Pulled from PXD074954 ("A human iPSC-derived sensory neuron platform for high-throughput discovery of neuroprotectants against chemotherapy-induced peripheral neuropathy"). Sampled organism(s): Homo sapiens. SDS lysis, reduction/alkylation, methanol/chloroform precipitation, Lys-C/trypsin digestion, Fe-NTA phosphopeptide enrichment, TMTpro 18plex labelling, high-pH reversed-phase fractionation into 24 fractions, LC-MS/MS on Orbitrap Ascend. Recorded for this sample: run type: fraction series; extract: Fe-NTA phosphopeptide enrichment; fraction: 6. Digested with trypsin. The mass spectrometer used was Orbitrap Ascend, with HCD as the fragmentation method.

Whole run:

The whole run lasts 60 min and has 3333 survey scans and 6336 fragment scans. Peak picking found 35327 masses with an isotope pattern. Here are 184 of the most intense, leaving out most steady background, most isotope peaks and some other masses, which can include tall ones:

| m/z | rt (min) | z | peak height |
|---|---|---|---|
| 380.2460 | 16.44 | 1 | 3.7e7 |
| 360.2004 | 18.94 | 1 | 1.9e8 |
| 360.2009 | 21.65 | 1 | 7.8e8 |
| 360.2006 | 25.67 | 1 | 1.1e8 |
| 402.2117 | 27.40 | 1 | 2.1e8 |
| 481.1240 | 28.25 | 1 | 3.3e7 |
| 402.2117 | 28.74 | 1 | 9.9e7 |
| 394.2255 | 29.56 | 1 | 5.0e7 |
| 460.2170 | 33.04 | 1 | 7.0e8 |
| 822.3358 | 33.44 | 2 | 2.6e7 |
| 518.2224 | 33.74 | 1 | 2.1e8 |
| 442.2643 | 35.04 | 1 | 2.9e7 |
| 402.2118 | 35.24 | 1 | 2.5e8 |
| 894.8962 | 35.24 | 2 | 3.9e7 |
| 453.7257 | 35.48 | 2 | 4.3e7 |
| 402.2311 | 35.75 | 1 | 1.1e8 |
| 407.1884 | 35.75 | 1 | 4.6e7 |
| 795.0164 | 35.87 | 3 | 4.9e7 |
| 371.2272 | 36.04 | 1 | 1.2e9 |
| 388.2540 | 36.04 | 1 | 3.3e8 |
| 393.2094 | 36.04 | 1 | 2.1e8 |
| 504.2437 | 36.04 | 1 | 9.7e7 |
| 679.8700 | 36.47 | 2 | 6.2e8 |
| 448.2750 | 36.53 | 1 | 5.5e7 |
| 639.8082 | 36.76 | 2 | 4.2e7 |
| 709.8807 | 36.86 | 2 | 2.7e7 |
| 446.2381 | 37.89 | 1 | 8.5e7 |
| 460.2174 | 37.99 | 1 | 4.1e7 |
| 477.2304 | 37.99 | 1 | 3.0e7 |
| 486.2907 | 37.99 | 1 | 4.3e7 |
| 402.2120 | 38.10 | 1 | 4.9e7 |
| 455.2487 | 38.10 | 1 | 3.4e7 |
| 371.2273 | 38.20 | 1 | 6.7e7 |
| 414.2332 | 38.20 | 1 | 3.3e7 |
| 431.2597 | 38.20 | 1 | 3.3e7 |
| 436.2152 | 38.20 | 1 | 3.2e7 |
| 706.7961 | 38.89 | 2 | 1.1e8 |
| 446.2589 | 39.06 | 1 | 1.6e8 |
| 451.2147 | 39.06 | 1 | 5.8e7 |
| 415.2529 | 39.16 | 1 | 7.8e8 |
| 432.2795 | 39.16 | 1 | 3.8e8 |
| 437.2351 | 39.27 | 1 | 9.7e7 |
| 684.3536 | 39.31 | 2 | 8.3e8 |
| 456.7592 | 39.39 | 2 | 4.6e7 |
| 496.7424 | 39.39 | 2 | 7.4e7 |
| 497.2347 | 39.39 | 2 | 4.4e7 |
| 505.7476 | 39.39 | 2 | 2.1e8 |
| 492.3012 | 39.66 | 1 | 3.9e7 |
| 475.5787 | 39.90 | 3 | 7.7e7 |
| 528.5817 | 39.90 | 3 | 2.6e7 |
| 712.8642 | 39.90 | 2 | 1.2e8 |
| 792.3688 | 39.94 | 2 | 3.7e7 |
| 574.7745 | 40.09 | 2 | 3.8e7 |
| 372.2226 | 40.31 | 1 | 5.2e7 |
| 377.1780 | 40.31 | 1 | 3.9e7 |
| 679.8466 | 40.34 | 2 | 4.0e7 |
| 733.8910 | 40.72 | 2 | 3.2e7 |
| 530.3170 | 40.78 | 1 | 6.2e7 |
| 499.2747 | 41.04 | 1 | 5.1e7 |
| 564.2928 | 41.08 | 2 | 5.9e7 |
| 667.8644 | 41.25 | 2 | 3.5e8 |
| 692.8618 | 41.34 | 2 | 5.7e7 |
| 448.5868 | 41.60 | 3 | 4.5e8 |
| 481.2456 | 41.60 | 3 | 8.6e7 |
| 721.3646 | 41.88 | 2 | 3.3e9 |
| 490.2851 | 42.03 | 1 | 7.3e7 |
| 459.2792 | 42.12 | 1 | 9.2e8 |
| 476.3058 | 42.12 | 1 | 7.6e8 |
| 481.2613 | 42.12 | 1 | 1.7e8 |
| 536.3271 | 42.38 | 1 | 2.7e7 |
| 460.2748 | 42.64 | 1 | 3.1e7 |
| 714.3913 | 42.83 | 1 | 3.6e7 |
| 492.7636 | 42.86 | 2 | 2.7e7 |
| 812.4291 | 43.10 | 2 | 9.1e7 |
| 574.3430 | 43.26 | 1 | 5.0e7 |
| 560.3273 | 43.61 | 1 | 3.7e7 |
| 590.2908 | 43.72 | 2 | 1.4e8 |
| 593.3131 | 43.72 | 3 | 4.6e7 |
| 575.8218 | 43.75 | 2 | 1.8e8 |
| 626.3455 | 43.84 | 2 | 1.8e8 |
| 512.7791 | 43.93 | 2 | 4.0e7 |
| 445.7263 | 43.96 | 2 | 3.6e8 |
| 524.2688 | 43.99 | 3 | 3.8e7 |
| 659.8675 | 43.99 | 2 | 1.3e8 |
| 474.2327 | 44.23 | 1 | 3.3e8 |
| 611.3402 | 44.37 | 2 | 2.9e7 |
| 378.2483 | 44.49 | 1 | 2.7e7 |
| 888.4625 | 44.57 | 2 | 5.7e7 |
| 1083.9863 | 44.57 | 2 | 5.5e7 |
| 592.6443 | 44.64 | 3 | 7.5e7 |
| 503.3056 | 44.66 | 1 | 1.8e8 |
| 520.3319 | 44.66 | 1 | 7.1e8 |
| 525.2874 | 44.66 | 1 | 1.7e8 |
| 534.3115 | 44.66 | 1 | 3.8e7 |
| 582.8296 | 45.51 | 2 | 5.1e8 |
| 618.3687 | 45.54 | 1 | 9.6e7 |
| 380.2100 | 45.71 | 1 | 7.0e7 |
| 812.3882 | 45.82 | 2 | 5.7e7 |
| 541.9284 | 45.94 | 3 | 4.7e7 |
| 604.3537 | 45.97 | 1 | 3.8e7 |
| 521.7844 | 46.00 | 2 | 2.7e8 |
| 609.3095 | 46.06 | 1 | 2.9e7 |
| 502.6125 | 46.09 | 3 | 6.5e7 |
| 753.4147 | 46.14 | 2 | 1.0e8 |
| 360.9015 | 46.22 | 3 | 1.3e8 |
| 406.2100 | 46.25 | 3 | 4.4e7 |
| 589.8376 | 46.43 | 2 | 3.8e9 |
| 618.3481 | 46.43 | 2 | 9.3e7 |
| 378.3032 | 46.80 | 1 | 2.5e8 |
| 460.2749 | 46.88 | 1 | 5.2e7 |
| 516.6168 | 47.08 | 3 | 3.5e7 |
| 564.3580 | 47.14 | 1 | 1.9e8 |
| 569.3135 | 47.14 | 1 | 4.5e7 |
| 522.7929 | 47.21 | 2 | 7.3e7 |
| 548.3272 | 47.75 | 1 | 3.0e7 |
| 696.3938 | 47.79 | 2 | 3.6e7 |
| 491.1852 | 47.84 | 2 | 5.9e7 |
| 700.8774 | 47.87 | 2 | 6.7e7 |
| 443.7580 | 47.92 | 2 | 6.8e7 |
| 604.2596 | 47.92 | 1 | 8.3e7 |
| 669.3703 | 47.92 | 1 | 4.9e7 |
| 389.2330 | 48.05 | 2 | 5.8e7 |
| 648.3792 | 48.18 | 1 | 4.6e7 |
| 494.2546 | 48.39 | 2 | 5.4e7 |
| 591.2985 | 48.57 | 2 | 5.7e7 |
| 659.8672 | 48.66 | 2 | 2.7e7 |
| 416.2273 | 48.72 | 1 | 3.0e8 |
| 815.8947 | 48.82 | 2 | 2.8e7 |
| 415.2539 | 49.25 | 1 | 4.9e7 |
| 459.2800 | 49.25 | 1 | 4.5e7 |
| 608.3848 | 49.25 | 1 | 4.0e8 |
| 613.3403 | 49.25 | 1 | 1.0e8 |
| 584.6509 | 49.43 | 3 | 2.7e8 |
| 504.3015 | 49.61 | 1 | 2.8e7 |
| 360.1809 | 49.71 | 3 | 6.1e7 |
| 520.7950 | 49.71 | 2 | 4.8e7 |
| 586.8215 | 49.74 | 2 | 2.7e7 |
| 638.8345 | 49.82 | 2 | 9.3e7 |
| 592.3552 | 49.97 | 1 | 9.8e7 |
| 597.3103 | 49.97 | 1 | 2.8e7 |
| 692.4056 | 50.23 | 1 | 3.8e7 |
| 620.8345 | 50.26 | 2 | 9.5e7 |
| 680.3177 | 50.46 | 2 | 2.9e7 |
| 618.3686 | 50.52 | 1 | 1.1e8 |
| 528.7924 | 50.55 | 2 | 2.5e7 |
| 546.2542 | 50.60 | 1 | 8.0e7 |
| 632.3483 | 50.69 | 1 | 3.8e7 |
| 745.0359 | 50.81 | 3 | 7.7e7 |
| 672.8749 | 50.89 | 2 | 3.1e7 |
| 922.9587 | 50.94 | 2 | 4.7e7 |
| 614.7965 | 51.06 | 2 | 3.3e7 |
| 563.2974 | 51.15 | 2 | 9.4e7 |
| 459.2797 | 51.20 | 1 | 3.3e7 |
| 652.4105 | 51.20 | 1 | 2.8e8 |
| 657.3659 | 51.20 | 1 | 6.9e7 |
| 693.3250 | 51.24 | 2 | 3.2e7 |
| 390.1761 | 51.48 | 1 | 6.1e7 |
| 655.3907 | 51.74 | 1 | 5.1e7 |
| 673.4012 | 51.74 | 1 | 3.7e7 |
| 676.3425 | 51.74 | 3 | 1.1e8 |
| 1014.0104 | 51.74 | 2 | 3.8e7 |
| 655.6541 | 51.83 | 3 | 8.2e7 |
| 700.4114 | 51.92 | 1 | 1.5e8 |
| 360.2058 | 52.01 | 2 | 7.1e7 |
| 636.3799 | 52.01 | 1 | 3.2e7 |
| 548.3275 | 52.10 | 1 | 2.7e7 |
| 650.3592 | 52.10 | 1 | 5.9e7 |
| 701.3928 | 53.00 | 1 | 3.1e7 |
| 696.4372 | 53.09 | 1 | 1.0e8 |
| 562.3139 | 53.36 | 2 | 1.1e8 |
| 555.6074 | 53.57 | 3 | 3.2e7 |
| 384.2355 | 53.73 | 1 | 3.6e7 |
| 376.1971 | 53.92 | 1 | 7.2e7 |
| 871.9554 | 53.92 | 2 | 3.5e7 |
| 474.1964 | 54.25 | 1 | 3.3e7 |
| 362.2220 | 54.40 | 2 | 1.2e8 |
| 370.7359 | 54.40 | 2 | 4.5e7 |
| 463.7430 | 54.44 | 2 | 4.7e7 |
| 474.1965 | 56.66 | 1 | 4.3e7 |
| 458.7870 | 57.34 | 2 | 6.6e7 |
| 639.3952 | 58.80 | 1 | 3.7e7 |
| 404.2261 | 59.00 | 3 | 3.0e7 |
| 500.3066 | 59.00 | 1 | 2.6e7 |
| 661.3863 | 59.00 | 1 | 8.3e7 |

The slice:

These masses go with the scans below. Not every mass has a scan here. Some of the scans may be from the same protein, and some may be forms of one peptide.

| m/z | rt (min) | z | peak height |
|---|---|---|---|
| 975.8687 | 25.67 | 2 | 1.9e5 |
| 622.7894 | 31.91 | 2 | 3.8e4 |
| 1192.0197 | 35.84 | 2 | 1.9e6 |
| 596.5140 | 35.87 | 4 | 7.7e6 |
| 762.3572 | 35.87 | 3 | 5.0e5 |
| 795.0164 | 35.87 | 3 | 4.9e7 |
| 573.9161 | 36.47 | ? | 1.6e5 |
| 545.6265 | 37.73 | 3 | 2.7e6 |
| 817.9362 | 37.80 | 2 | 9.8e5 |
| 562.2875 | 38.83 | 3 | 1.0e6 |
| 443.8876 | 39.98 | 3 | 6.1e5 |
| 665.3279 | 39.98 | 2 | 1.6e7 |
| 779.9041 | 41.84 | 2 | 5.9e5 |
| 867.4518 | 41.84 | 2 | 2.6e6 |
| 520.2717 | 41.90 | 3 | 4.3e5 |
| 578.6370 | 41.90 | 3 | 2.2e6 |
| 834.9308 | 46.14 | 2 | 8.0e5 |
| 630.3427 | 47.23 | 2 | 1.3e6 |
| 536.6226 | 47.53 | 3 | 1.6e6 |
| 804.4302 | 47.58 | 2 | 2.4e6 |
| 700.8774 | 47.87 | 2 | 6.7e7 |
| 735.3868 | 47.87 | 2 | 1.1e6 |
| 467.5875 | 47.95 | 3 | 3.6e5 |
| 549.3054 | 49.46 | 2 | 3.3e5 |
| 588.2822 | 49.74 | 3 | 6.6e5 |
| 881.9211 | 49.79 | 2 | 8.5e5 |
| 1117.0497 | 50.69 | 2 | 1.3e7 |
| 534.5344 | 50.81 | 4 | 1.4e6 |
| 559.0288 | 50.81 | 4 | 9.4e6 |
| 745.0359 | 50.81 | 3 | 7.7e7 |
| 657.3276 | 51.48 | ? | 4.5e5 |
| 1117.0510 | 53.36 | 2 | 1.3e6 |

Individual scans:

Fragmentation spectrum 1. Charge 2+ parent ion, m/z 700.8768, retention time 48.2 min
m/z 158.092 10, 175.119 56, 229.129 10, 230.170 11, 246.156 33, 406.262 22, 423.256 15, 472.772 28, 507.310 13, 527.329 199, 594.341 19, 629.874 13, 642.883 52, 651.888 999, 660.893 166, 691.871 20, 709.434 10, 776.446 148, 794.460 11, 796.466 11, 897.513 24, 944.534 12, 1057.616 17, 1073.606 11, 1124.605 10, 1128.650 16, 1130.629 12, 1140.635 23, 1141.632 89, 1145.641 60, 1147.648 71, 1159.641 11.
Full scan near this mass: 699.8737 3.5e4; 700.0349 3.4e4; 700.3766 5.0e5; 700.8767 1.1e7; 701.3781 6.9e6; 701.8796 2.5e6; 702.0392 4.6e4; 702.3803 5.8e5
First choice: [TMTpro]-TTSIS[Phospho]PALAR
Posterior probability: 99%
Peak assignments: 175.119: y1 | 246.156: y2 | 527.329: y5 | 406.262: b1 | 507.310: b2 | 594.341: b3 | 158.092: y1-17 | 229.129: y2-17 | 709.434: y7-98 | 796.466: y8-98 | 897.513: y9-98 | 776.446: b5-98 | 944.534: b7-98 | 1057.616: b8-98 | 1128.650: b9-98 | 651.888: precursor-98^2 | 691.871: precursor-18^2

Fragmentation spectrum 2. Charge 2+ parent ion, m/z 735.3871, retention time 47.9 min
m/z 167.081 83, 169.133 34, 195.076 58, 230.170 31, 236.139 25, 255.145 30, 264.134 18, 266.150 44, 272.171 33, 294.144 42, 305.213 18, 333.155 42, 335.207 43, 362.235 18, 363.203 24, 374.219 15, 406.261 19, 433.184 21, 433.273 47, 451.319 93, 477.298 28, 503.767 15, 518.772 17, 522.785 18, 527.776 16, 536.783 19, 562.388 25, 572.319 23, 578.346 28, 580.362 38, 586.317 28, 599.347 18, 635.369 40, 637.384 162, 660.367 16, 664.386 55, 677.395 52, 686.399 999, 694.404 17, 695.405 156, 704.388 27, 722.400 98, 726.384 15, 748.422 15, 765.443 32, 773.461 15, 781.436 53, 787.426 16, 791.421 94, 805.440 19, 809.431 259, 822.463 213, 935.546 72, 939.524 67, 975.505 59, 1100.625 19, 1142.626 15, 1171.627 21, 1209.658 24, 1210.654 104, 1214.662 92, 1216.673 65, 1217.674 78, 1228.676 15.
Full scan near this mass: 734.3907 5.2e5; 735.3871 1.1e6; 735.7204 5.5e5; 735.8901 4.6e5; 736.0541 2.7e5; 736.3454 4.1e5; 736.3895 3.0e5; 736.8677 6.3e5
First choice: [TMTpro]-GAPS[Phospho]ITSVTPR
Posterior probability: 75%
Next best: none of these, probability 25%
Peak assignments: 272.171: y2 | 660.367: y6 | 362.235: b1 | 433.273: b2 | 255.145: y2-17 | 939.524: y9-98 | 599.347: b4-98 | 1100.625: b9-98 | 686.399: precursor-98^2 | 726.384: precursor-18^2 | 305.213: intact tag

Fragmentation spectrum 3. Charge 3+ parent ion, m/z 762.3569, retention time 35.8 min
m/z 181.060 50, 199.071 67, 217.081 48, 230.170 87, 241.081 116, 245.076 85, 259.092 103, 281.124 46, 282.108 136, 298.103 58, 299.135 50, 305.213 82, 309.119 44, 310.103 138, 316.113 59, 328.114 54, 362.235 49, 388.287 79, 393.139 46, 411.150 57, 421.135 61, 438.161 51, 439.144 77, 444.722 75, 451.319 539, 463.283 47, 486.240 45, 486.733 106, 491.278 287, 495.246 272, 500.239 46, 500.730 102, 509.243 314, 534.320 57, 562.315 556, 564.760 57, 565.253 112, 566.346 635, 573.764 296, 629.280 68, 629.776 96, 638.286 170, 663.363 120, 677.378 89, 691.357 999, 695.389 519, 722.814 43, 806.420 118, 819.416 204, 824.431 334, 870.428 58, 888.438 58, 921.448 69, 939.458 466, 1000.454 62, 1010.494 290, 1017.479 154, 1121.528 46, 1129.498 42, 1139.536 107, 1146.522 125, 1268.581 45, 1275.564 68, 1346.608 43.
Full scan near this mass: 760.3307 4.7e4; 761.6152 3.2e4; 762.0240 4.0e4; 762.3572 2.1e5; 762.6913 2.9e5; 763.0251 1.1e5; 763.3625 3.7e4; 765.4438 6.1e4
First choice: [TMTpro]-GEAEQS[Dehydrated]EEEADEEDK[TMTpro]
Posterior probability: 90%
Peak assignments: 451.319: y1 | 566.346: y2 | 695.389: y3 | 824.431: y4 | 939.458: y5 | 1010.494: y6 | 1139.536: y7 | 1268.581: y8 | 362.235: b1 | 491.278: b2 | 562.315: b3 | 691.357: b4 | 819.416: b5 | 888.438: b6 | 1017.479: b7 | 1146.522: b8 | 1275.564: b9 | 1346.608: b10 | 677.378: y3-18 | 806.420: y4-18 | 921.448: y5-18 | 1121.528: y7-18 | 870.428: b6-18 | 1000.454: b7-17 | 1129.498: b8-17 | 463.283: a2 | 534.320: a3 | 663.363: a4 | 181.060: S[Dehydrated]E-18 internal | 199.071: S[Dehydrated]E internal | 217.081: DE-28 internal | 241.081: EE-18 internal | 245.076: DE internal | 259.092: EE internal | 298.103: EAD-18 internal | 310.103: S[Dehydrated]EE-18 internal | 316.113: EAD internal | 328.114: S[Dehydrated]EE internal | 305.213: intact tag

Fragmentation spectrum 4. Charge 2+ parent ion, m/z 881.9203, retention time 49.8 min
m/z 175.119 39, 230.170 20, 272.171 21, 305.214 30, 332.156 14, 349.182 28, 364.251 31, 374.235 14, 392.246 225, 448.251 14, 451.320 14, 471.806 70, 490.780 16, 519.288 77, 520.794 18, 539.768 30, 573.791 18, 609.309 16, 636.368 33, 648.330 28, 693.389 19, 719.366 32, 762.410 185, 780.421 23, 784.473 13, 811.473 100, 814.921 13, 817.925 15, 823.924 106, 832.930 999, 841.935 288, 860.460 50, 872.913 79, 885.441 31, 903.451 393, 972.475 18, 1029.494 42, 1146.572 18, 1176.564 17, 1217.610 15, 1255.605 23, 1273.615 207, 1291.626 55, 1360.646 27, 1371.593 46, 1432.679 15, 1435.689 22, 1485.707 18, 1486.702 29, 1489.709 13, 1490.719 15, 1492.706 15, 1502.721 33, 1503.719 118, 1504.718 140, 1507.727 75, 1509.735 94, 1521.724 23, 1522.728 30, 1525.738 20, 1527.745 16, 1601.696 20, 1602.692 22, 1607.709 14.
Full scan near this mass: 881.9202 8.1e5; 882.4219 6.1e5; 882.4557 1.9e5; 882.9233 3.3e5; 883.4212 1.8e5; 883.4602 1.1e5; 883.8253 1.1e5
First choice: [TMTpro]-SPFGS[Phospho]PSAEAVSSR
Posterior probability: 95%
Peak assignments: 175.119: y1 | 349.182: y3 | 448.251: y4 | 519.288: y5 | 648.330: y6 | 719.366: y7 | 903.451: y9 | 1371.593: y13 | 392.246: b1 | 636.368: b3 | 693.389: b4 | 332.156: y3-17 | 885.441: y9-18 | 972.475: y10-98 | 1029.494: y11-98 | 1176.564: y12-98 | 1273.615: y13-98 | 762.410: b5-98 | 1146.572: b9-98 | 1217.610: b10-98 | 364.251: a1 | 832.930: precursor-98^2 | 872.913: precursor-18^2 | 305.214: intact tag

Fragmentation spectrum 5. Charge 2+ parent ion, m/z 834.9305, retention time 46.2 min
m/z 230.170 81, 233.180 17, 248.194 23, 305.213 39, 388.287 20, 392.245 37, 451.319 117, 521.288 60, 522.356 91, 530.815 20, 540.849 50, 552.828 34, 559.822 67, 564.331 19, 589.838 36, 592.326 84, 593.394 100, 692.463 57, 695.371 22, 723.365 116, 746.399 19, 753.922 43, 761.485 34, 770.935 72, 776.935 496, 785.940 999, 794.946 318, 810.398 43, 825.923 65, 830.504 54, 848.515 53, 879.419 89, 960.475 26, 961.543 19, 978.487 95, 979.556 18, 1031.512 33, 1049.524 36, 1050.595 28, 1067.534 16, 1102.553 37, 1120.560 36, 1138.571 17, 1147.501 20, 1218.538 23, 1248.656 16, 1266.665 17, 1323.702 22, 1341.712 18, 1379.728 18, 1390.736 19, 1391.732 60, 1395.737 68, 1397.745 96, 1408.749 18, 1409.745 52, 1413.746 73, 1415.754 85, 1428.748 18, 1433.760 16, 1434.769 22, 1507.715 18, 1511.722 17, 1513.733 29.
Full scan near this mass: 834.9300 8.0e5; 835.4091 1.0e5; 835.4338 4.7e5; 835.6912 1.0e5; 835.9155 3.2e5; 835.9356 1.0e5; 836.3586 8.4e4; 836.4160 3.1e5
First choice: [TMTpro]-SEAMSS[Phospho]VAAK[TMTpro]
Posterior probability: 98%
Peak assignments: 451.319: y1 | 522.356: y2 | 593.394: y3 | 692.463: y4 | 392.245: b1 | 521.288: b2 | 592.326: b3 | 723.365: b4 | 810.398: b5 | 1147.501: b8 | 1218.538: b9 | 761.485: y5-98 | 848.515: y6-98 | 979.556: y7-98 | 1050.595: y8-98 | 879.419: b6-98 | 978.487: b7-98 | 1049.524: b8-98 | 1120.560: b9-98 | 564.331: a3 | 695.371: a4 | 785.940: precursor-98^2 | 825.923: precursor-18^2 | 305.213: intact tag

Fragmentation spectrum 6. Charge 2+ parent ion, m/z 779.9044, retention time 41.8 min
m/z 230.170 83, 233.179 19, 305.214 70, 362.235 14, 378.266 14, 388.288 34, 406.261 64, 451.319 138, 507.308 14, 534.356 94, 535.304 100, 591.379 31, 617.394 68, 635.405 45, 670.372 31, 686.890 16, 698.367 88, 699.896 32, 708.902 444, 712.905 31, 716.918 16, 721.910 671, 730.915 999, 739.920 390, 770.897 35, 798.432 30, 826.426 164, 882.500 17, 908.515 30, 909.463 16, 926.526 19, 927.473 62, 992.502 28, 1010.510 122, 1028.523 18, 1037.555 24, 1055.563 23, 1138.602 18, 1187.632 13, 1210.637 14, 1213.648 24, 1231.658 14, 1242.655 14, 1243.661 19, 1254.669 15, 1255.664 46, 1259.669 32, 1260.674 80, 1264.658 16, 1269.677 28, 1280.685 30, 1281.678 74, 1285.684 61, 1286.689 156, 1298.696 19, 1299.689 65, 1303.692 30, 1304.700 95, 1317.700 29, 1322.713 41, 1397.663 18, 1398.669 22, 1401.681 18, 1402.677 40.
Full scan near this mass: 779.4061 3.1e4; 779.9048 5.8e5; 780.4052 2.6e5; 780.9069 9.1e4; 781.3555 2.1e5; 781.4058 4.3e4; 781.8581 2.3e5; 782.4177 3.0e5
First choice: [TMTpro]-TEYQTT[Phospho]K[TMTpro]
Posterior probability: 99%
Peak assignments: 451.319: y1 | 406.261: b1 | 535.304: b2 | 698.367: b3 | 826.426: b4 | 927.473: b5 | 534.356: y2-98 | 635.405: y3-98 | 926.526: y5-98 | 1055.563: y6-98 | 909.463: b5-18 | 1010.510: b6-98 | 378.266: a1 | 507.308: a2 | 670.372: a3 | 798.432: a4 | 730.915: precursor-98^2 | 770.897: precursor-18^2 | 305.214: intact tag

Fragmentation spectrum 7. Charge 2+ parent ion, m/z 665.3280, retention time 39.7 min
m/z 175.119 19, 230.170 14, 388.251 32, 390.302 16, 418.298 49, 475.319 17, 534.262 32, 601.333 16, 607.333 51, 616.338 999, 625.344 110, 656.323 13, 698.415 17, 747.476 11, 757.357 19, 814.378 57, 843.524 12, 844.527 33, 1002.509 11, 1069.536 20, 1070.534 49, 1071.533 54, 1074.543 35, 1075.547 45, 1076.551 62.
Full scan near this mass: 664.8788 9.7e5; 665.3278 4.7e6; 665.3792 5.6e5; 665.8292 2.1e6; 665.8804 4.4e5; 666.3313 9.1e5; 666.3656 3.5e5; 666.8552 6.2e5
First choice: [TMTpro]-LGPGS[Phospho]SGGSAR
Posterior probability: 85%
Next best: none of these, probability 15%
Peak assignments: 175.119: y1 | 534.262: y6 | 418.298: b1 | 475.319: b2 | 757.357: y9-98 | 814.378: y10-98 | 698.415: b5-98 | 390.302: a1 | 616.338: precursor-98^2 | 656.323: precursor-18^2

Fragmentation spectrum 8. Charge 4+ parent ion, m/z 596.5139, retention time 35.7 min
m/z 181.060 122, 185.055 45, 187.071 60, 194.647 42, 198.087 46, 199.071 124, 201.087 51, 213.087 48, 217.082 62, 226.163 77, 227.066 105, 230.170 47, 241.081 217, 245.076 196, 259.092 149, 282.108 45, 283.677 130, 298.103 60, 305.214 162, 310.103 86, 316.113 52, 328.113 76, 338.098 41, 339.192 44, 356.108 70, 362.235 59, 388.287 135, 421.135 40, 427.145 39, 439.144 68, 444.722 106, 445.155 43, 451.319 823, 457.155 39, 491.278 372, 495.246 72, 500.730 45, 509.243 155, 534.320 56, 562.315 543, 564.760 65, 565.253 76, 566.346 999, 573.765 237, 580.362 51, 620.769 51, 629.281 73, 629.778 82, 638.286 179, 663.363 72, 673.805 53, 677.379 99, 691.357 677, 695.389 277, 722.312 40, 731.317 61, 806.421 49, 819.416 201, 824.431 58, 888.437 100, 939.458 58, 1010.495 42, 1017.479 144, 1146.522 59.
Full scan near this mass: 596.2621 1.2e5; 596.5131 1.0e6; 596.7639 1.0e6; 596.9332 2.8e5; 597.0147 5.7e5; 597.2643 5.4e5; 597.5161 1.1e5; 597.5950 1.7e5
Against scan 3, the neutral mass is about 97.98 Da heavier. Recurring here: that scan's b4, b5, y1, y2, y3, y4, y5 and y6.
First choice: [TMTpro]-GEAEQS[Phospho]EEEADEEDK[TMTpro]
Posterior probability: 99%
Peak assignments: 451.319: y1 | 226.163: y1^2 | 566.346: y2 | 283.677: y2^2 | 695.389: y3 | 824.431: y4 | 939.458: y5 | 1010.495: y6 | 362.235: b1 | 491.278: b2 | 562.315: b3 | 691.357: b4 | 819.416: b5 | 677.379: y3-18 | 339.192: y3-18^2 | 806.421: y4-18 | 888.437: b6-98 | 1017.479: b7-98 | 1146.522: b8-98 | 534.320: a3 | 663.363: a4 | 187.071: AD internal | 201.087: EA internal | 217.082: DE-28 internal | 227.066: DE-18 internal | 241.081: EE-18 internal | 245.076: DE internal | 259.092: EE internal | 298.103: EAD-18 internal | 316.113: EAD internal | 445.155: EEAD internal | 305.214: intact tag

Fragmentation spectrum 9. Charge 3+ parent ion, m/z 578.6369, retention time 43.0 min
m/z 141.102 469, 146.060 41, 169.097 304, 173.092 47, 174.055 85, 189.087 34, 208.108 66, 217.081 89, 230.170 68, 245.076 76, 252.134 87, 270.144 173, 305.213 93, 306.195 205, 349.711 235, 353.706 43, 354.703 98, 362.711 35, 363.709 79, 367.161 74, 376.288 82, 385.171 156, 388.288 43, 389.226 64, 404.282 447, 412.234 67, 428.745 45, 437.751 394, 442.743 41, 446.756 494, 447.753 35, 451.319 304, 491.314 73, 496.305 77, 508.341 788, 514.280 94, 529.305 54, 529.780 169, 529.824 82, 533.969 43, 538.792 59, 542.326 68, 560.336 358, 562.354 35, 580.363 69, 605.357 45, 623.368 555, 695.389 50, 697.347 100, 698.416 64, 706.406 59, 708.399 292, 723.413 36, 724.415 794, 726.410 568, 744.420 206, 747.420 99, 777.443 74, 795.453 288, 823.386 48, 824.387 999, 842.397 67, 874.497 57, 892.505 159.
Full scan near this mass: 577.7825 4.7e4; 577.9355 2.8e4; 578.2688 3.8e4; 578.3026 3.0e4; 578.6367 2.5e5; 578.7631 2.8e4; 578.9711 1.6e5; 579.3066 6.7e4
First choice: [TMTpro]-VSS[Phospho]PSPATDGK[TMTpro]
Posterior probability: 98%
Peak assignments: 451.319: y1 | 508.341: y2 | 623.368: y3 | 724.415: y4 | 362.711: y4^2 | 795.453: y5 | 892.505: y6 | 446.756: y6^2 | 404.282: b1 | 491.314: b2 | 842.397: b5 | 605.357: y3-18 | 706.406: y4-18 | 353.706: y4-18^2 | 777.443: y5-18 | 389.226: y5-18^2 | 874.497: y6-18 | 437.751: y6-18^2 | 560.336: b3-98 | 744.420: b5-98 | 824.387: b5-18 | 376.288: a1 | 141.102: PA-28 internal | 169.097: PA internal | 173.092: AT internal | 189.087: TD-28 internal | 217.081: TD internal | 252.134: PAT-18 internal | 270.144: PAT internal | 385.171: PATD internal | 305.213: intact tag

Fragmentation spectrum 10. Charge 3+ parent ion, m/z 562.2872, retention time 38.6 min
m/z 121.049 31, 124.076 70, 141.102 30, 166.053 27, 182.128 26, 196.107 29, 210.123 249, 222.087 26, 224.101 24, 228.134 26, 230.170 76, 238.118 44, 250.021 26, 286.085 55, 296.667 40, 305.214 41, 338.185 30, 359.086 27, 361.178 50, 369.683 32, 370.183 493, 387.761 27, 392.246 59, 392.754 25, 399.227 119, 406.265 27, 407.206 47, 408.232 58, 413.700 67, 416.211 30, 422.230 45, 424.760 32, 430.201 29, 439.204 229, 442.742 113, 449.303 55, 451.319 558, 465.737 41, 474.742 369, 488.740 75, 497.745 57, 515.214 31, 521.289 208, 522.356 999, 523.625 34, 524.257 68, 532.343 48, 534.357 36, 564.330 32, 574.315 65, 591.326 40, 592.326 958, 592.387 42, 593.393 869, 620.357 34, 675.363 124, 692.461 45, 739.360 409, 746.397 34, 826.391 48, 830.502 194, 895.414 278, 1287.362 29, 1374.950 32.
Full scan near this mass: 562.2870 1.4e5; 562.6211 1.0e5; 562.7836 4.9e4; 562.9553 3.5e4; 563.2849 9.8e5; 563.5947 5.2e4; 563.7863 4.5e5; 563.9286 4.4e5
Against scan 5, this peptide measures about 15.99 Da heavier. The peaks in common include scan 5's b1, b2, b3, y1, y2, y3 and y4. Moved by the same mass: scan 5's b4 to 739.360, b5 to 826.391.
First choice: [TMTpro]-SEAM[Oxidation]SS[Phospho]VAAK[TMTpro]
Posterior probability: 99%
Peak assignments: 451.319: y1 | 522.356: y2 | 593.393: y3 | 692.461: y4 | 392.246: b1 | 521.289: b2 | 592.326: b3 | 739.360: b4 | 826.391: b5 | 424.760: y6-98^2 | 574.315: b3-18 | 675.363: b4-64 | 895.414: b6-98 | 564.330: a3 | 305.214: intact tag

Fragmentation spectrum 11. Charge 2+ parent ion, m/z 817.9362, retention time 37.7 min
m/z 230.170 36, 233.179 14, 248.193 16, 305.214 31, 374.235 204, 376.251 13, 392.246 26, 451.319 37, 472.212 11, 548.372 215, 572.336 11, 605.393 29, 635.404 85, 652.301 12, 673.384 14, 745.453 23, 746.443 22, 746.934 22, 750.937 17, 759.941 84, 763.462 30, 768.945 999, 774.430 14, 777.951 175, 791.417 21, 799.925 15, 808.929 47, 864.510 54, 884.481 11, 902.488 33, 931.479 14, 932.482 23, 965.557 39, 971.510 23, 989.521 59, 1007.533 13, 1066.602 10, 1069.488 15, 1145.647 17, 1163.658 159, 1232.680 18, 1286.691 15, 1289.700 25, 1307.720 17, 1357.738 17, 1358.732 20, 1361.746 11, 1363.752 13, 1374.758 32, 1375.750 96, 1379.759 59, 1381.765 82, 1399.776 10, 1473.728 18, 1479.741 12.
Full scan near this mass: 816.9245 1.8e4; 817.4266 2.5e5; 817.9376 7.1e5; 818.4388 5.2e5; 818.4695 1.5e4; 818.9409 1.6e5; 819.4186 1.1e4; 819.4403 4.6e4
First choice: [TMTpro]-S[Phospho]PTTTQSPK[TMTpro]
Posterior probability: 99%
Peak assignments: 451.319: y1 | 548.372: y2 | 635.404: y3 | 763.462: y4 | 864.510: y5 | 965.557: y6 | 1066.602: y7 | 1163.658: y8 | 472.212: b1 | 745.453: y4-18 | 746.443: y4-17 | 1145.647: y8-18 | 572.336: b3-98 | 652.301: b3-18 | 673.384: b4-98 | 774.430: b5-98 | 902.488: b6-98 | 989.521: b7-98 | 1069.488: b7-18 | 768.945: precursor-98^2 | 808.929: precursor-18^2 | 305.214: intact tag

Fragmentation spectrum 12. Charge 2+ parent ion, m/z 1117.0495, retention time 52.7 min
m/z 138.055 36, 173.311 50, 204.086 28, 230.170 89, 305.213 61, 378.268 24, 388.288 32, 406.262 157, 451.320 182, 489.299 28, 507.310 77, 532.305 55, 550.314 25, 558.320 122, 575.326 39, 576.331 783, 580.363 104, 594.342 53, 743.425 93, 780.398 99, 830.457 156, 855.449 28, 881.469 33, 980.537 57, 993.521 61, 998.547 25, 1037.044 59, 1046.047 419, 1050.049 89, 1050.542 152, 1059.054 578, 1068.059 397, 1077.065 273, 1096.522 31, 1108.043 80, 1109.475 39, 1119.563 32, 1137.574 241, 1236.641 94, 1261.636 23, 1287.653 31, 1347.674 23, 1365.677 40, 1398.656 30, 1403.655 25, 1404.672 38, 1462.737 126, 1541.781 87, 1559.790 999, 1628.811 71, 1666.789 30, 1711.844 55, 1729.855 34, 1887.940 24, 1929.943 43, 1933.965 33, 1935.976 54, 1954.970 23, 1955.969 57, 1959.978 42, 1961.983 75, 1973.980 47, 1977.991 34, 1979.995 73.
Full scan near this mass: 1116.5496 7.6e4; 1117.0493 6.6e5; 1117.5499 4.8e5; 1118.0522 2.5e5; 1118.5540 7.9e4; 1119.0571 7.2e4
First choice: [TMTpro]-TTS[Phospho]PPEVSGYSYEK[TMTpro]
Posterior probability: 99%
Peak assignments: 451.320: y1 | 580.363: y2 | 743.425: y3 | 830.457: y4 | 993.521: y5 | 1050.542: y6 | 1137.574: y7 | 1236.641: y8 | 1365.677: y9 | 1462.737: y10 | 1559.790: y11 | 780.398: y11^2 | 406.262: b1 | 507.310: b2 | 1096.522: b7 | 1119.563: y7-18 | 1347.674: y9-18 | 1541.781: y11-18 | 1628.811: y12-98 | 1729.855: y13-98 | 489.299: b2-18 | 576.331: b3-98 | 998.547: b7-98 | 378.268: a1 | 1068.059: precursor-98^2 | 1108.043: precursor-18^2 | 305.213: intact tag

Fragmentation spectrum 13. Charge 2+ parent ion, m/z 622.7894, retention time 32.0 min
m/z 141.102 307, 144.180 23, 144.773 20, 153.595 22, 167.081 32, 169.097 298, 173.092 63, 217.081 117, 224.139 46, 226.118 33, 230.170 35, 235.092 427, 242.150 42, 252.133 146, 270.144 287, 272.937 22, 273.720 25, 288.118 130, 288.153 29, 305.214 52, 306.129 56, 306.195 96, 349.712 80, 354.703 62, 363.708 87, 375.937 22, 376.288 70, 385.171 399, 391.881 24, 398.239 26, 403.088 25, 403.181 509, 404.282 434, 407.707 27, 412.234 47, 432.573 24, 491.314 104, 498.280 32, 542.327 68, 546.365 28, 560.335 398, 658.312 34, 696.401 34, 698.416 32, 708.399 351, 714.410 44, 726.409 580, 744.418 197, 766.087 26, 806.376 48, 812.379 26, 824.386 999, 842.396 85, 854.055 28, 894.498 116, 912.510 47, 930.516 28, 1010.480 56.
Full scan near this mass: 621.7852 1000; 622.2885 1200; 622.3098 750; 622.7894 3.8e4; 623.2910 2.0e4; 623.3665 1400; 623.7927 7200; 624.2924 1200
Against scan 9, this peptide measures about 489.32 Da lighter. The peaks in common include that scan's b1, b2 and b5. Shifted by that mass: that scan's y4 to 235.092 (y2 here), y5 to 306.129 (y3 here), y6 to 403.181 (y4 here).
First choice: [TMTpro]-VSS[Phospho]PSPATD
Posterior probability: 99%
Peak assignments: 235.092: y2 | 306.129: y3 | 403.181: y4 | 404.282: b1 | 491.314: b2 | 658.312: b3 | 842.396: b5 | 1010.480: b7 | 217.081: y2-18 | 288.118: y3-18 | 385.171: y4-18 | 560.335: b3-98 | 744.418: b5-98 | 824.386: b5-18 | 912.510: b7-98 | 376.288: a1 | 141.102: PA-28 internal | 169.097: PA internal | 173.092: AT internal | 252.133: PAT-18 internal | 270.144: PAT internal | 305.214: intact tag

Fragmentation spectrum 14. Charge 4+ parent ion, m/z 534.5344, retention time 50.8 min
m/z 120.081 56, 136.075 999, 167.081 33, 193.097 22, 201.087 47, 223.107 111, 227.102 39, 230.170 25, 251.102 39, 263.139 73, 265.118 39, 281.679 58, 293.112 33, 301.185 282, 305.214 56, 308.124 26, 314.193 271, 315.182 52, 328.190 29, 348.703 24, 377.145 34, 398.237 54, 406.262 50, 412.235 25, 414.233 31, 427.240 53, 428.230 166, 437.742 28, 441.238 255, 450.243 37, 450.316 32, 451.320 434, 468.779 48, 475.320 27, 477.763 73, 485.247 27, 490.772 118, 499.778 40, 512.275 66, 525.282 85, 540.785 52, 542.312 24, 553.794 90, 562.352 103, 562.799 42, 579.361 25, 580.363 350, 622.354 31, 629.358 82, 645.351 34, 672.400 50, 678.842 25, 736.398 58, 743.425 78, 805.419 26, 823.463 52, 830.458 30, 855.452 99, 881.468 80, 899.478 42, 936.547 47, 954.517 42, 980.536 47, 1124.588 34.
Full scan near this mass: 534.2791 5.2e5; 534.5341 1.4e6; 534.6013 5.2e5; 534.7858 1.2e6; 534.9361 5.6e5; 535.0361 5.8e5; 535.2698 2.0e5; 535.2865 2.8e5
First choice: [TMTpro]-TTS[Dehydrated]PPEVSGYSYEK[TMTpro]
Posterior probability: 25%
Next best: [TMTpro]-TT[Dehydrated]SPPEVSGYSYEK[TMTpro], probability 10%; none of these, probability 65%
The peaks do not settle the modification site.
Peak assignments for the leading candidate: 451.320: y1 | 580.363: y2 | 743.425: y3 | 830.458: y4 | 406.262: b1 | 899.478: b6 | 562.352: y2-18 | 281.679: y2-18^2 | 881.468: b6-18 | 980.536: b7-18 | 1124.588: b9-18 | 167.081: S[Dehydrated]P internal | 223.107: YS-28 internal | 227.102: PE internal | 251.102: YS internal | 265.118: YE-28 internal | 293.112: YE internal | 308.124: SGY internal | 136.075: immonium Y | 305.214: intact tag

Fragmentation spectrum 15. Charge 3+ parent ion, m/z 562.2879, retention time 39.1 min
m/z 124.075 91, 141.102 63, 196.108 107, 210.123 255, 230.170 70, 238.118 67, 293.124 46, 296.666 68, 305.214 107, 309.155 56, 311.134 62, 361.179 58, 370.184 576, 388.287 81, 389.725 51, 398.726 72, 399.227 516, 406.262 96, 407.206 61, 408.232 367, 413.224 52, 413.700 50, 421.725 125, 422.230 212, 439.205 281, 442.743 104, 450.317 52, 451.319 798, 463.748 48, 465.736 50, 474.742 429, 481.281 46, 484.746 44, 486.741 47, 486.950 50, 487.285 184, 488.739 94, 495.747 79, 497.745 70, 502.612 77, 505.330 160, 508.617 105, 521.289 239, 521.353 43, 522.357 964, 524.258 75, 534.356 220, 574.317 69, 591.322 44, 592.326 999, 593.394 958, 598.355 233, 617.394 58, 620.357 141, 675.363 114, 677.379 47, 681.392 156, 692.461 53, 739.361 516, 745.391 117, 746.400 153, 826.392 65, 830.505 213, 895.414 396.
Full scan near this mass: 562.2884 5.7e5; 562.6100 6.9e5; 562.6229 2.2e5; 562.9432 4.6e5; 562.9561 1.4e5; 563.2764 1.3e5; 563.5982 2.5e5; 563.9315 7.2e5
Same precursor as scan 10. The peaks in common include scan 10's b2, b3, b4, b5, y1, y2, y3 and y4.
First choice: [TMTpro]-SEAM[Oxidation]SS[Phospho]VAAK[TMTpro]
Posterior probability: 98%
Peak assignments: 451.319: y1 | 522.357: y2 | 593.394: y3 | 692.461: y4 | 521.289: b2 | 592.326: b3 | 739.361: b4 | 826.392: b5 | 505.330: y2-17 | 421.725: y5-17^2 | 574.317: b3-18 | 675.363: b4-64 | 895.414: b6-98 | 305.214: intact tag

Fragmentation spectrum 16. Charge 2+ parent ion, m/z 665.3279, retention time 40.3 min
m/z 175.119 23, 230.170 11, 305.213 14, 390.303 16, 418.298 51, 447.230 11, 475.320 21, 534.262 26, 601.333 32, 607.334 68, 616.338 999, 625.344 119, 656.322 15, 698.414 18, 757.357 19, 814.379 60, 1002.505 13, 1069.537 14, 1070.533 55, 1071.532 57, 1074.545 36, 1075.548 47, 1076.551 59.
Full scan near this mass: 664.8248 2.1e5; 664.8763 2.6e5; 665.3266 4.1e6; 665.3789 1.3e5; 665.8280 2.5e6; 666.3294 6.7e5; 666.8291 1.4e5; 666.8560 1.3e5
The same precursor as scan 7. Shared peaks include scan 7's b1, b2, y1 and y6.
First choice: [TMTpro]-LGPGS[Phospho]SGGSAR
Posterior probability: 95%
Peak assignments: 175.119: y1 | 447.230: y5 | 534.262: y6 | 418.298: b1 | 475.320: b2 | 757.357: y9-98 | 814.379: y10-98 | 698.414: b5-98 | 390.303: a1 | 616.338: precursor-98^2 | 656.322: precursor-18^2 | 305.213: intact tag

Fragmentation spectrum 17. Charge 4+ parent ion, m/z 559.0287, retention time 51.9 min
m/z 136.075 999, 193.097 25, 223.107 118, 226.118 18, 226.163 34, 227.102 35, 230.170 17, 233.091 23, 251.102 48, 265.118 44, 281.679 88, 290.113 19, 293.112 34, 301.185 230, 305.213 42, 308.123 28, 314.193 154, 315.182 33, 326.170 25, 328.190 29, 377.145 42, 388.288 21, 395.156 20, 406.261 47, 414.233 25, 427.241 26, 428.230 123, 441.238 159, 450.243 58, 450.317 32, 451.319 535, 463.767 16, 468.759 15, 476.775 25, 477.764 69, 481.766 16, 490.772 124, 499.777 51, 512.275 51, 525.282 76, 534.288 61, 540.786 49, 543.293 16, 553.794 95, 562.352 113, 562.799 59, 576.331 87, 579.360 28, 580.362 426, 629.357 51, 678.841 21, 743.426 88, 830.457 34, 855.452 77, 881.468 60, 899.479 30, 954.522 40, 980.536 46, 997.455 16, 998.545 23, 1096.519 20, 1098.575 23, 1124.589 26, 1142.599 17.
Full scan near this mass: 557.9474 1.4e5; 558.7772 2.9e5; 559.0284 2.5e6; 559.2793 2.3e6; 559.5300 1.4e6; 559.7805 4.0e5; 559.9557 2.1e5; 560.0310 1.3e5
The same neutral mass as scan 12, at another charge. The peaks in common include scan 12's b1, b7, y1, y2, y3 and y4.
First choice: [TMTpro]-TTS[Phospho]PPEVSGYSYEK[TMTpro]
Posterior probability: 90%
Next best: [TMTpro]-TT[Phospho]SPPEVSGYSYEK[TMTpro], probability 10%
The peaks do not settle the modification site.
Peak assignments for the leading candidate: 451.319: y1 | 226.163: y1^2 | 580.362: y2 | 743.426: y3 | 830.457: y4 | 406.261: b1 | 997.455: b6 | 1096.519: b7 | 562.352: y2-18 | 281.679: y2-18^2 | 576.331: b3-98 | 899.479: b6-98 | 998.545: b7-98 | 1142.599: b9-98 | 223.107: YS-28 internal | 227.102: PE internal | 233.091: YS-18 internal | 251.102: YS internal | 265.118: YE-28 internal | 290.113: SGY-18 internal | 293.112: YE internal | 308.123: SGY internal | 326.170: PEV internal | 395.156: SGYS internal | 136.075: immonium Y | 305.213: intact tag

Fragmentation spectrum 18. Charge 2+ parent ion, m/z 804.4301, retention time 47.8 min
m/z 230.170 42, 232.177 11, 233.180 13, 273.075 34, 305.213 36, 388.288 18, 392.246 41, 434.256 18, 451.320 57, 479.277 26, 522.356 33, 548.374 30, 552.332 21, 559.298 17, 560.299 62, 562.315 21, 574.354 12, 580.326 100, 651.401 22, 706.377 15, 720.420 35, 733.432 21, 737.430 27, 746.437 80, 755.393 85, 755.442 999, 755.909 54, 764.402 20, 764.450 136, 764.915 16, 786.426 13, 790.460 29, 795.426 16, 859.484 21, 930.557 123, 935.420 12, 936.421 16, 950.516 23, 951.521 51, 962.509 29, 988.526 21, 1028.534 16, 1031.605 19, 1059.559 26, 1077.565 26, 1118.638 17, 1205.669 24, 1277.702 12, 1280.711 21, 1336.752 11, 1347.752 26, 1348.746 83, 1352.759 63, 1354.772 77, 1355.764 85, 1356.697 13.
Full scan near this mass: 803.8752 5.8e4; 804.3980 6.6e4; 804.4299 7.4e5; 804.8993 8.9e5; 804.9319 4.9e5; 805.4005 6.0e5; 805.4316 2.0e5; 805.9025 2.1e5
First choice: [TMTpro]-SSTPLS[Phospho]EAK[TMTpro]
Posterior probability: 99%
Peak assignments: 451.320: y1 | 522.356: y2 | 651.401: y3 | 1028.534: y6 | 392.246: b1 | 479.277: b2 | 580.326: b3 | 790.460: b5 | 720.420: y4-98 | 930.557: y6-98 | 1031.605: y7-98 | 1118.638: y8-98 | 562.315: b3-18 | 859.484: b6-98 | 988.526: b7-98 | 1059.559: b8-98 | 552.332: a3 | 755.442: precursor-98^2 | 795.426: precursor-18^2 | 305.213: intact tag

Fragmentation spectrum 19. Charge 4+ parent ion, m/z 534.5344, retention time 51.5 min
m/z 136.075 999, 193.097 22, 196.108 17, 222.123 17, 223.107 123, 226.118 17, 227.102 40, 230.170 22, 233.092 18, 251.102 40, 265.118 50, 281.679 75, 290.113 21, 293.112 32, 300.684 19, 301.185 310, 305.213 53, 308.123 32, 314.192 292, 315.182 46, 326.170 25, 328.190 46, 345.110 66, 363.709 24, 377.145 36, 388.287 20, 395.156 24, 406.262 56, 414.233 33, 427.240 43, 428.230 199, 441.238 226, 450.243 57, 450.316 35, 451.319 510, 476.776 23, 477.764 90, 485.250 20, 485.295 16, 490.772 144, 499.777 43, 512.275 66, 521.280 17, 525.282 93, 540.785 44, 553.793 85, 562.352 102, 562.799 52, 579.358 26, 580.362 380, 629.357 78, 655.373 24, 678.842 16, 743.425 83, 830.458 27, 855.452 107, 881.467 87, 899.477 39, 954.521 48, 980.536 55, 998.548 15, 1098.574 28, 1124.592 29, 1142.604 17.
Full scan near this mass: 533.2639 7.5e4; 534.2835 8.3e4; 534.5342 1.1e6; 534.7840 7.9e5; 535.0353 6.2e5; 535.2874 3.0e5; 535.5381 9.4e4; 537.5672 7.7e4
Compared with scan 12, this peptide measures about 97.98 Da lighter. The peaks in common include scan 12's b1, y1, y2, y3 and y4. Shifted by that mass: that scan's b7 to 998.548.
First choice: [TMTpro]-TTS[Dehydrated]PPEVSGYSYEK[TMTpro]
Posterior probability: 55%
Next best: [TMTpro]-TT[Dehydrated]SPPEVSGYSYEK[TMTpro], probability 30%
The peaks do not settle the modification site.
Peak assignments for the leading candidate: 451.319: y1 | 580.362: y2 | 743.425: y3 | 830.458: y4 | 406.262: b1 | 899.477: b6 | 998.548: b7 | 1142.604: b9 | 562.352: y2-18 | 281.679: y2-18^2 | 655.373: b4-18 | 881.467: b6-18 | 980.536: b7-18 | 1124.592: b9-18 | 223.107: YS-28 internal | 227.102: PE internal | 233.092: YS-18 internal | 251.102: YS internal | 265.118: YE-28 internal | 290.113: SGY-18 internal | 293.112: YE internal | 308.123: SGY internal | 326.170: PEV internal | 395.156: SGYS internal | 136.075: immonium Y | 305.213: intact tag

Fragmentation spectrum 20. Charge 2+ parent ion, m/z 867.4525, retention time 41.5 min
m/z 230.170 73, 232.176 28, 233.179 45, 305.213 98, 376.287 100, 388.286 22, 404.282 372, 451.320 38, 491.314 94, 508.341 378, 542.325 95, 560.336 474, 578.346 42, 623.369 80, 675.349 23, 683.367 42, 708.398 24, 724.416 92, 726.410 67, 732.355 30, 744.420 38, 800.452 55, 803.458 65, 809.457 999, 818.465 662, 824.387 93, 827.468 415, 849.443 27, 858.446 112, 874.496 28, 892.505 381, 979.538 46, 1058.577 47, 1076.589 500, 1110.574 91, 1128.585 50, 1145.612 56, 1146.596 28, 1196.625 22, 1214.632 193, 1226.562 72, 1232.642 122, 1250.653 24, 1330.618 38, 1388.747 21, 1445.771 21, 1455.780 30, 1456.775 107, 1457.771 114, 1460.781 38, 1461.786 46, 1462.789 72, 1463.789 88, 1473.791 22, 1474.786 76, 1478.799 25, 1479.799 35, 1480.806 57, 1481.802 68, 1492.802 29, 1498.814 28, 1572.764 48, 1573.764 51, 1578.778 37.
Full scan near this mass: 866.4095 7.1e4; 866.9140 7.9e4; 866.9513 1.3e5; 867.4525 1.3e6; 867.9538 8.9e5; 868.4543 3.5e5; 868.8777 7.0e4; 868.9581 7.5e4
Same neutral mass as scan 9, at another charge, but 2 min earlier. Shared peaks include that scan's b1, b2, y1, y2, y3, y4 and y6.
First choice: [TMTpro]-VSS[Phospho]PSPATDGK[TMTpro]
Posterior probability: 98%
Peak assignments: 451.320: y1 | 508.341: y2 | 623.369: y3 | 724.416: y4 | 892.505: y6 | 979.538: y7 | 1076.589: y8 | 1330.618: y10 | 404.282: b1 | 491.314: b2 | 1226.562: b9 | 874.496: y6-18 | 1058.577: y8-18 | 1145.612: y9-98 | 1232.642: y10-98 | 560.336: b3-98 | 744.420: b5-98 | 824.387: b5-18 | 1128.585: b9-98 | 376.287: a1 | 818.465: precursor-98^2 | 858.446: precursor-18^2 | 305.213: intact tag

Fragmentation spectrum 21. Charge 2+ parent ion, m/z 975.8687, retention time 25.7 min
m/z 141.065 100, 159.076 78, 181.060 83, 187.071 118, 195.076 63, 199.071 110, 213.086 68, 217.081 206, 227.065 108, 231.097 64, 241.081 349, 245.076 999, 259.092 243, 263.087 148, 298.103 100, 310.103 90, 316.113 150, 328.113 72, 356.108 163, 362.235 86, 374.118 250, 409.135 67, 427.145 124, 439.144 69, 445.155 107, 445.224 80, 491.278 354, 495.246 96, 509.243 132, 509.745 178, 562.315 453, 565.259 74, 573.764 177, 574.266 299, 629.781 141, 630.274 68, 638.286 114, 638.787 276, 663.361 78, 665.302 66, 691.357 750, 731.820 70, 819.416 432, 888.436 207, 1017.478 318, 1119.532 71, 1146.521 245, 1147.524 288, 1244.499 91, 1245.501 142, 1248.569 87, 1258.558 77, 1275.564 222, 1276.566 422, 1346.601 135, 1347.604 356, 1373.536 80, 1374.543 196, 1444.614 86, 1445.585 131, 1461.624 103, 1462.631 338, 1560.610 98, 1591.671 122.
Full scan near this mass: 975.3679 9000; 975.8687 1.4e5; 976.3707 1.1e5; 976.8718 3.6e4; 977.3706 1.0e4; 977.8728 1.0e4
Relative to scan 8, this peptide measures about 432.30 Da lighter. The peaks in common include scan 8's b1, b2, b3, b4 and b5. Shifted by that mass: that scan's y3 to 263.087 (y2 here).
First choice: [TMTpro]-GEAEQS[Phospho]EEEADEED
Posterior probability: 99%
Peak assignments: 263.087: y2 | 362.235: b1 | 491.278: b2 | 562.315: b3 | 691.357: b4 | 819.416: b5 | 1244.499: b8 | 1373.536: b9 | 245.076: y2-18 | 374.118: y3-18 | 888.436: b6-98 | 1017.478: b7-98 | 1146.521: b8-98 | 1275.564: b9-98 | 1346.601: b10-98 | 1461.624: b11-98 | 663.361: a4 | 159.076: AD-28 internal | 187.071: AD internal | 231.097: EE-28 internal | 241.081: EE-18 internal | 259.092: EE internal | 298.103: EAD-18 internal | 316.113: EAD internal | 445.155: EEAD internal | 1147.524: b8-98 M+1

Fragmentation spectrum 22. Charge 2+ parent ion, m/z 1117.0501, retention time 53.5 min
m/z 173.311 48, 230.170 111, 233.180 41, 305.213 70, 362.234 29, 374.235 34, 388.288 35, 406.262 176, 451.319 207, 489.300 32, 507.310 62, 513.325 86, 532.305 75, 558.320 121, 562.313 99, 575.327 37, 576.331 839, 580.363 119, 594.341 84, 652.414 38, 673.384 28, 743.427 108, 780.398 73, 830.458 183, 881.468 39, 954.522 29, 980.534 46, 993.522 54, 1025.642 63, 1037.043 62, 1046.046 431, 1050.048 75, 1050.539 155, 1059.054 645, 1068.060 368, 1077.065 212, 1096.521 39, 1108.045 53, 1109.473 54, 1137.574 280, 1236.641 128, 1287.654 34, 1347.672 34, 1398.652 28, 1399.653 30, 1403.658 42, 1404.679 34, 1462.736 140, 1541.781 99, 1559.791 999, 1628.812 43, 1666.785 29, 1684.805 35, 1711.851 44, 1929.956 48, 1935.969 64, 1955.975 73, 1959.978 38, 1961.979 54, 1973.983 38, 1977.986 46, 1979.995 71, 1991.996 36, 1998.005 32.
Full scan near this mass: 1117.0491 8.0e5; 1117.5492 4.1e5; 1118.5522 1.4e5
The same neutral mass as scan 17, in a different charge state, but 2 min later. Recurring here: scan 17's b1, b7, y1, y2, y3 and y4.
First choice: [TMTpro]-TTS[Phospho]PPEVSGYSYEK[TMTpro]
Posterior probability: 99%
Peak assignments: 451.319: y1 | 580.363: y2 | 743.427: y3 | 830.458: y4 | 993.522: y5 | 1050.539: y6 | 1137.574: y7 | 1236.641: y8 | 1462.736: y10 | 1559.791: y11 | 780.398: y11^2 | 406.262: b1 | 507.310: b2 | 1096.521: b7 | 1347.672: y9-18 | 1541.781: y11-18 | 1628.812: y12-98 | 489.300: b2-18 | 576.331: b3-98 | 673.384: b4-98 | 1684.805: b13-98 | 1068.060: precursor-98^2 | 1108.045: precursor-18^2 | 305.213: intact tag

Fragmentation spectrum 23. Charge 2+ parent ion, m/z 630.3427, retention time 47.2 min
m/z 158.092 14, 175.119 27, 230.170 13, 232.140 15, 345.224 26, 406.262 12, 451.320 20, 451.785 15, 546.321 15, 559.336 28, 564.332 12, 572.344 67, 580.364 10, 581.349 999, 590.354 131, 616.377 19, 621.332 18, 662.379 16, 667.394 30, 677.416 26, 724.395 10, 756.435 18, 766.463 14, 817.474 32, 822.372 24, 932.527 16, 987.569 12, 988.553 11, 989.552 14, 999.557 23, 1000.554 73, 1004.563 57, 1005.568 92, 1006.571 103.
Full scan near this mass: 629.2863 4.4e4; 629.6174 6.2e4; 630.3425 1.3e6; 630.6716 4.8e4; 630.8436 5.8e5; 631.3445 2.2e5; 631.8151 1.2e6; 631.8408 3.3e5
First choice: [TMTpro]-TASIGT[Phospho]LGR
Posterior probability: 60%
Next best: [TMTpro]-TAS[Phospho]IGTLGR, probability 5%; none of these, probability 35%
The peaks do not settle the modification site.
Peak assignments for the leading candidate: 175.119: y1 | 232.140: y2 | 345.224: y3 | 406.262: b1 | 564.332: b3 | 677.416: b4 | 158.092: y1-17 | 756.435: y8-98 | 546.321: b3-18 | 817.474: b6-98 | 581.349: precursor-98^2 | 621.332: precursor-18^2

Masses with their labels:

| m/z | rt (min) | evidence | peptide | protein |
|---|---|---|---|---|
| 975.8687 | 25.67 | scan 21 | [TMTpro]-GEAEQS[Phospho]EEEADEED | MAP1B |
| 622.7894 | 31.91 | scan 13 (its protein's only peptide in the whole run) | [TMTpro]-VSS[Phospho]PSPATD | PHF20L1 (rests on one peptide) |
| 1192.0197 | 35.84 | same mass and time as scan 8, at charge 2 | [TMTpro]-GEAEQS[Phospho]EEEADEEDK[TMTpro] | MAP1B |
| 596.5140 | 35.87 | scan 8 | [TMTpro]-GEAEQS[Phospho]EEEADEEDK[TMTpro] | MAP1B |
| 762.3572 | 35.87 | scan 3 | [TMTpro]-GEAEQS[Dehydrated]EEEADEEDK[TMTpro] | MAP1B |
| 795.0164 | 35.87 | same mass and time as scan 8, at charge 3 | [TMTpro]-GEAEQS[Phospho]EEEADEEDK[TMTpro] | MAP1B |
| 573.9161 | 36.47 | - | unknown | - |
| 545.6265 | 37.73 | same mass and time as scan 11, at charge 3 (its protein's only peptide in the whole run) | [TMTpro]-S[Phospho]PTTTQSPK[TMTpro] | TRIP12 (rests on one peptide) |
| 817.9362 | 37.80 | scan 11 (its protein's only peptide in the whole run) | [TMTpro]-S[Phospho]PTTTQSPK[TMTpro] | TRIP12 (rests on one peptide) |
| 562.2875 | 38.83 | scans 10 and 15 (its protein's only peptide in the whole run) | [TMTpro]-SEAM[Oxidation]SS[Phospho]VAAK[TMTpro] | NSMF (rests on one peptide) |
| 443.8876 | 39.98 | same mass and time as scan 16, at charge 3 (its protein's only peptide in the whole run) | [TMTpro]-LGPGS[Phospho]SGGSAR | TMEM11 (rests on one peptide) |
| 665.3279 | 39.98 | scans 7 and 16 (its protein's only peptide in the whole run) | [TMTpro]-LGPGS[Phospho]SGGSAR | TMEM11 (rests on one peptide) |
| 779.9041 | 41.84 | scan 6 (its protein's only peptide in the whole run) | [TMTpro]-TEYQTT[Phospho]K[TMTpro] | EPB41L5 (rests on one peptide) |
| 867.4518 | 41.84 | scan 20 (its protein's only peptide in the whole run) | [TMTpro]-VSS[Phospho]PSPATDGK[TMTpro] | PHF20L1 (rests on one peptide) |
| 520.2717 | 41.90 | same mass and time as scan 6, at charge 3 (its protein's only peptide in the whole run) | [TMTpro]-TEYQTT[Phospho]K[TMTpro] | EPB41L5 (rests on one peptide) |
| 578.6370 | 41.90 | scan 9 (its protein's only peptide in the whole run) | [TMTpro]-VSS[Phospho]PSPATDGK[TMTpro] | PHF20L1 (rests on one peptide) |
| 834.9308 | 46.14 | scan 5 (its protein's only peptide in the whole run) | [TMTpro]-SEAMSS[Phospho]VAAK[TMTpro] | NSMF (rests on one peptide) |
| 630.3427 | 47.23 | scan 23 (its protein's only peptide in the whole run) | [TMTpro]-TASIGT[Phospho]LGR (uncertain) | NEO1, if the peptide is right (rests on one peptide) |
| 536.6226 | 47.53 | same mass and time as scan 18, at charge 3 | [TMTpro]-SSTPLS[Phospho]EAK[TMTpro] | MAP1B |
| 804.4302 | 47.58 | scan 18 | [TMTpro]-SSTPLS[Phospho]EAK[TMTpro] | MAP1B |
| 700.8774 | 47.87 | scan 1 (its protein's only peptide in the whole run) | [TMTpro]-TTSIS[Phospho]PALAR | TNIK (rests on one peptide) |
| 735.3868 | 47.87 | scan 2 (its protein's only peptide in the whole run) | [TMTpro]-GAPS[Phospho]ITSVTPR (uncertain) | TANK, if the peptide is right (rests on one peptide) |
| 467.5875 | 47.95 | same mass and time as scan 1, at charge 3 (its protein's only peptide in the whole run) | [TMTpro]-TTSIS[Phospho]PALAR | TNIK (rests on one peptide) |
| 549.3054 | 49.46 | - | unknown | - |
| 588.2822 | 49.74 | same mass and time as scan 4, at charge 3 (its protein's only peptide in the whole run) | [TMTpro]-SPFGS[Phospho]PSAEAVSSR | GAREM1 (rests on one peptide) |
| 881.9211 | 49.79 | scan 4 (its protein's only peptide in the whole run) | [TMTpro]-SPFGS[Phospho]PSAEAVSSR | GAREM1 (rests on one peptide) |
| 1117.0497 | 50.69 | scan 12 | [TMTpro]-TTS[Phospho]PPEVSGYSYEK[TMTpro] | MAP1B |
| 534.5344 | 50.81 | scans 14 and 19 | [TMTpro]-TTS[Dehydrated]PPEVSGYSYEK[TMTpro] (site uncertain) | MAP1B |
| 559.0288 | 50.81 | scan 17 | [TMTpro]-TTS[Phospho]PPEVSGYSYEK[TMTpro] (site uncertain) | MAP1B |
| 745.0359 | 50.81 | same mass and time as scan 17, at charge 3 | [TMTpro]-TTS[Phospho]PPEVSGYSYEK[TMTpro] (site uncertain) | MAP1B |
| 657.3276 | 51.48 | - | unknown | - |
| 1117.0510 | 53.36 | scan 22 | [TMTpro]-TTS[Phospho]PPEVSGYSYEK[TMTpro] | MAP1B |

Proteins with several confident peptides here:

- Scans 3, 8, 12, 17, 18, 19, 21 and 22: 4 peptides of Microtubule-associated protein 1B (MAP1B, P46821). These scans cover residues 742-750, 1011-1025 and 1963-1976 of its 2468 residues. Scan 14 may belong here too.
- Scans 9, 13 and 20: 2 peptides of PHD finger protein 20-like protein 1 (PHF20L1, A8MW92). These scans cover residues 431-441 of its 1017 residues.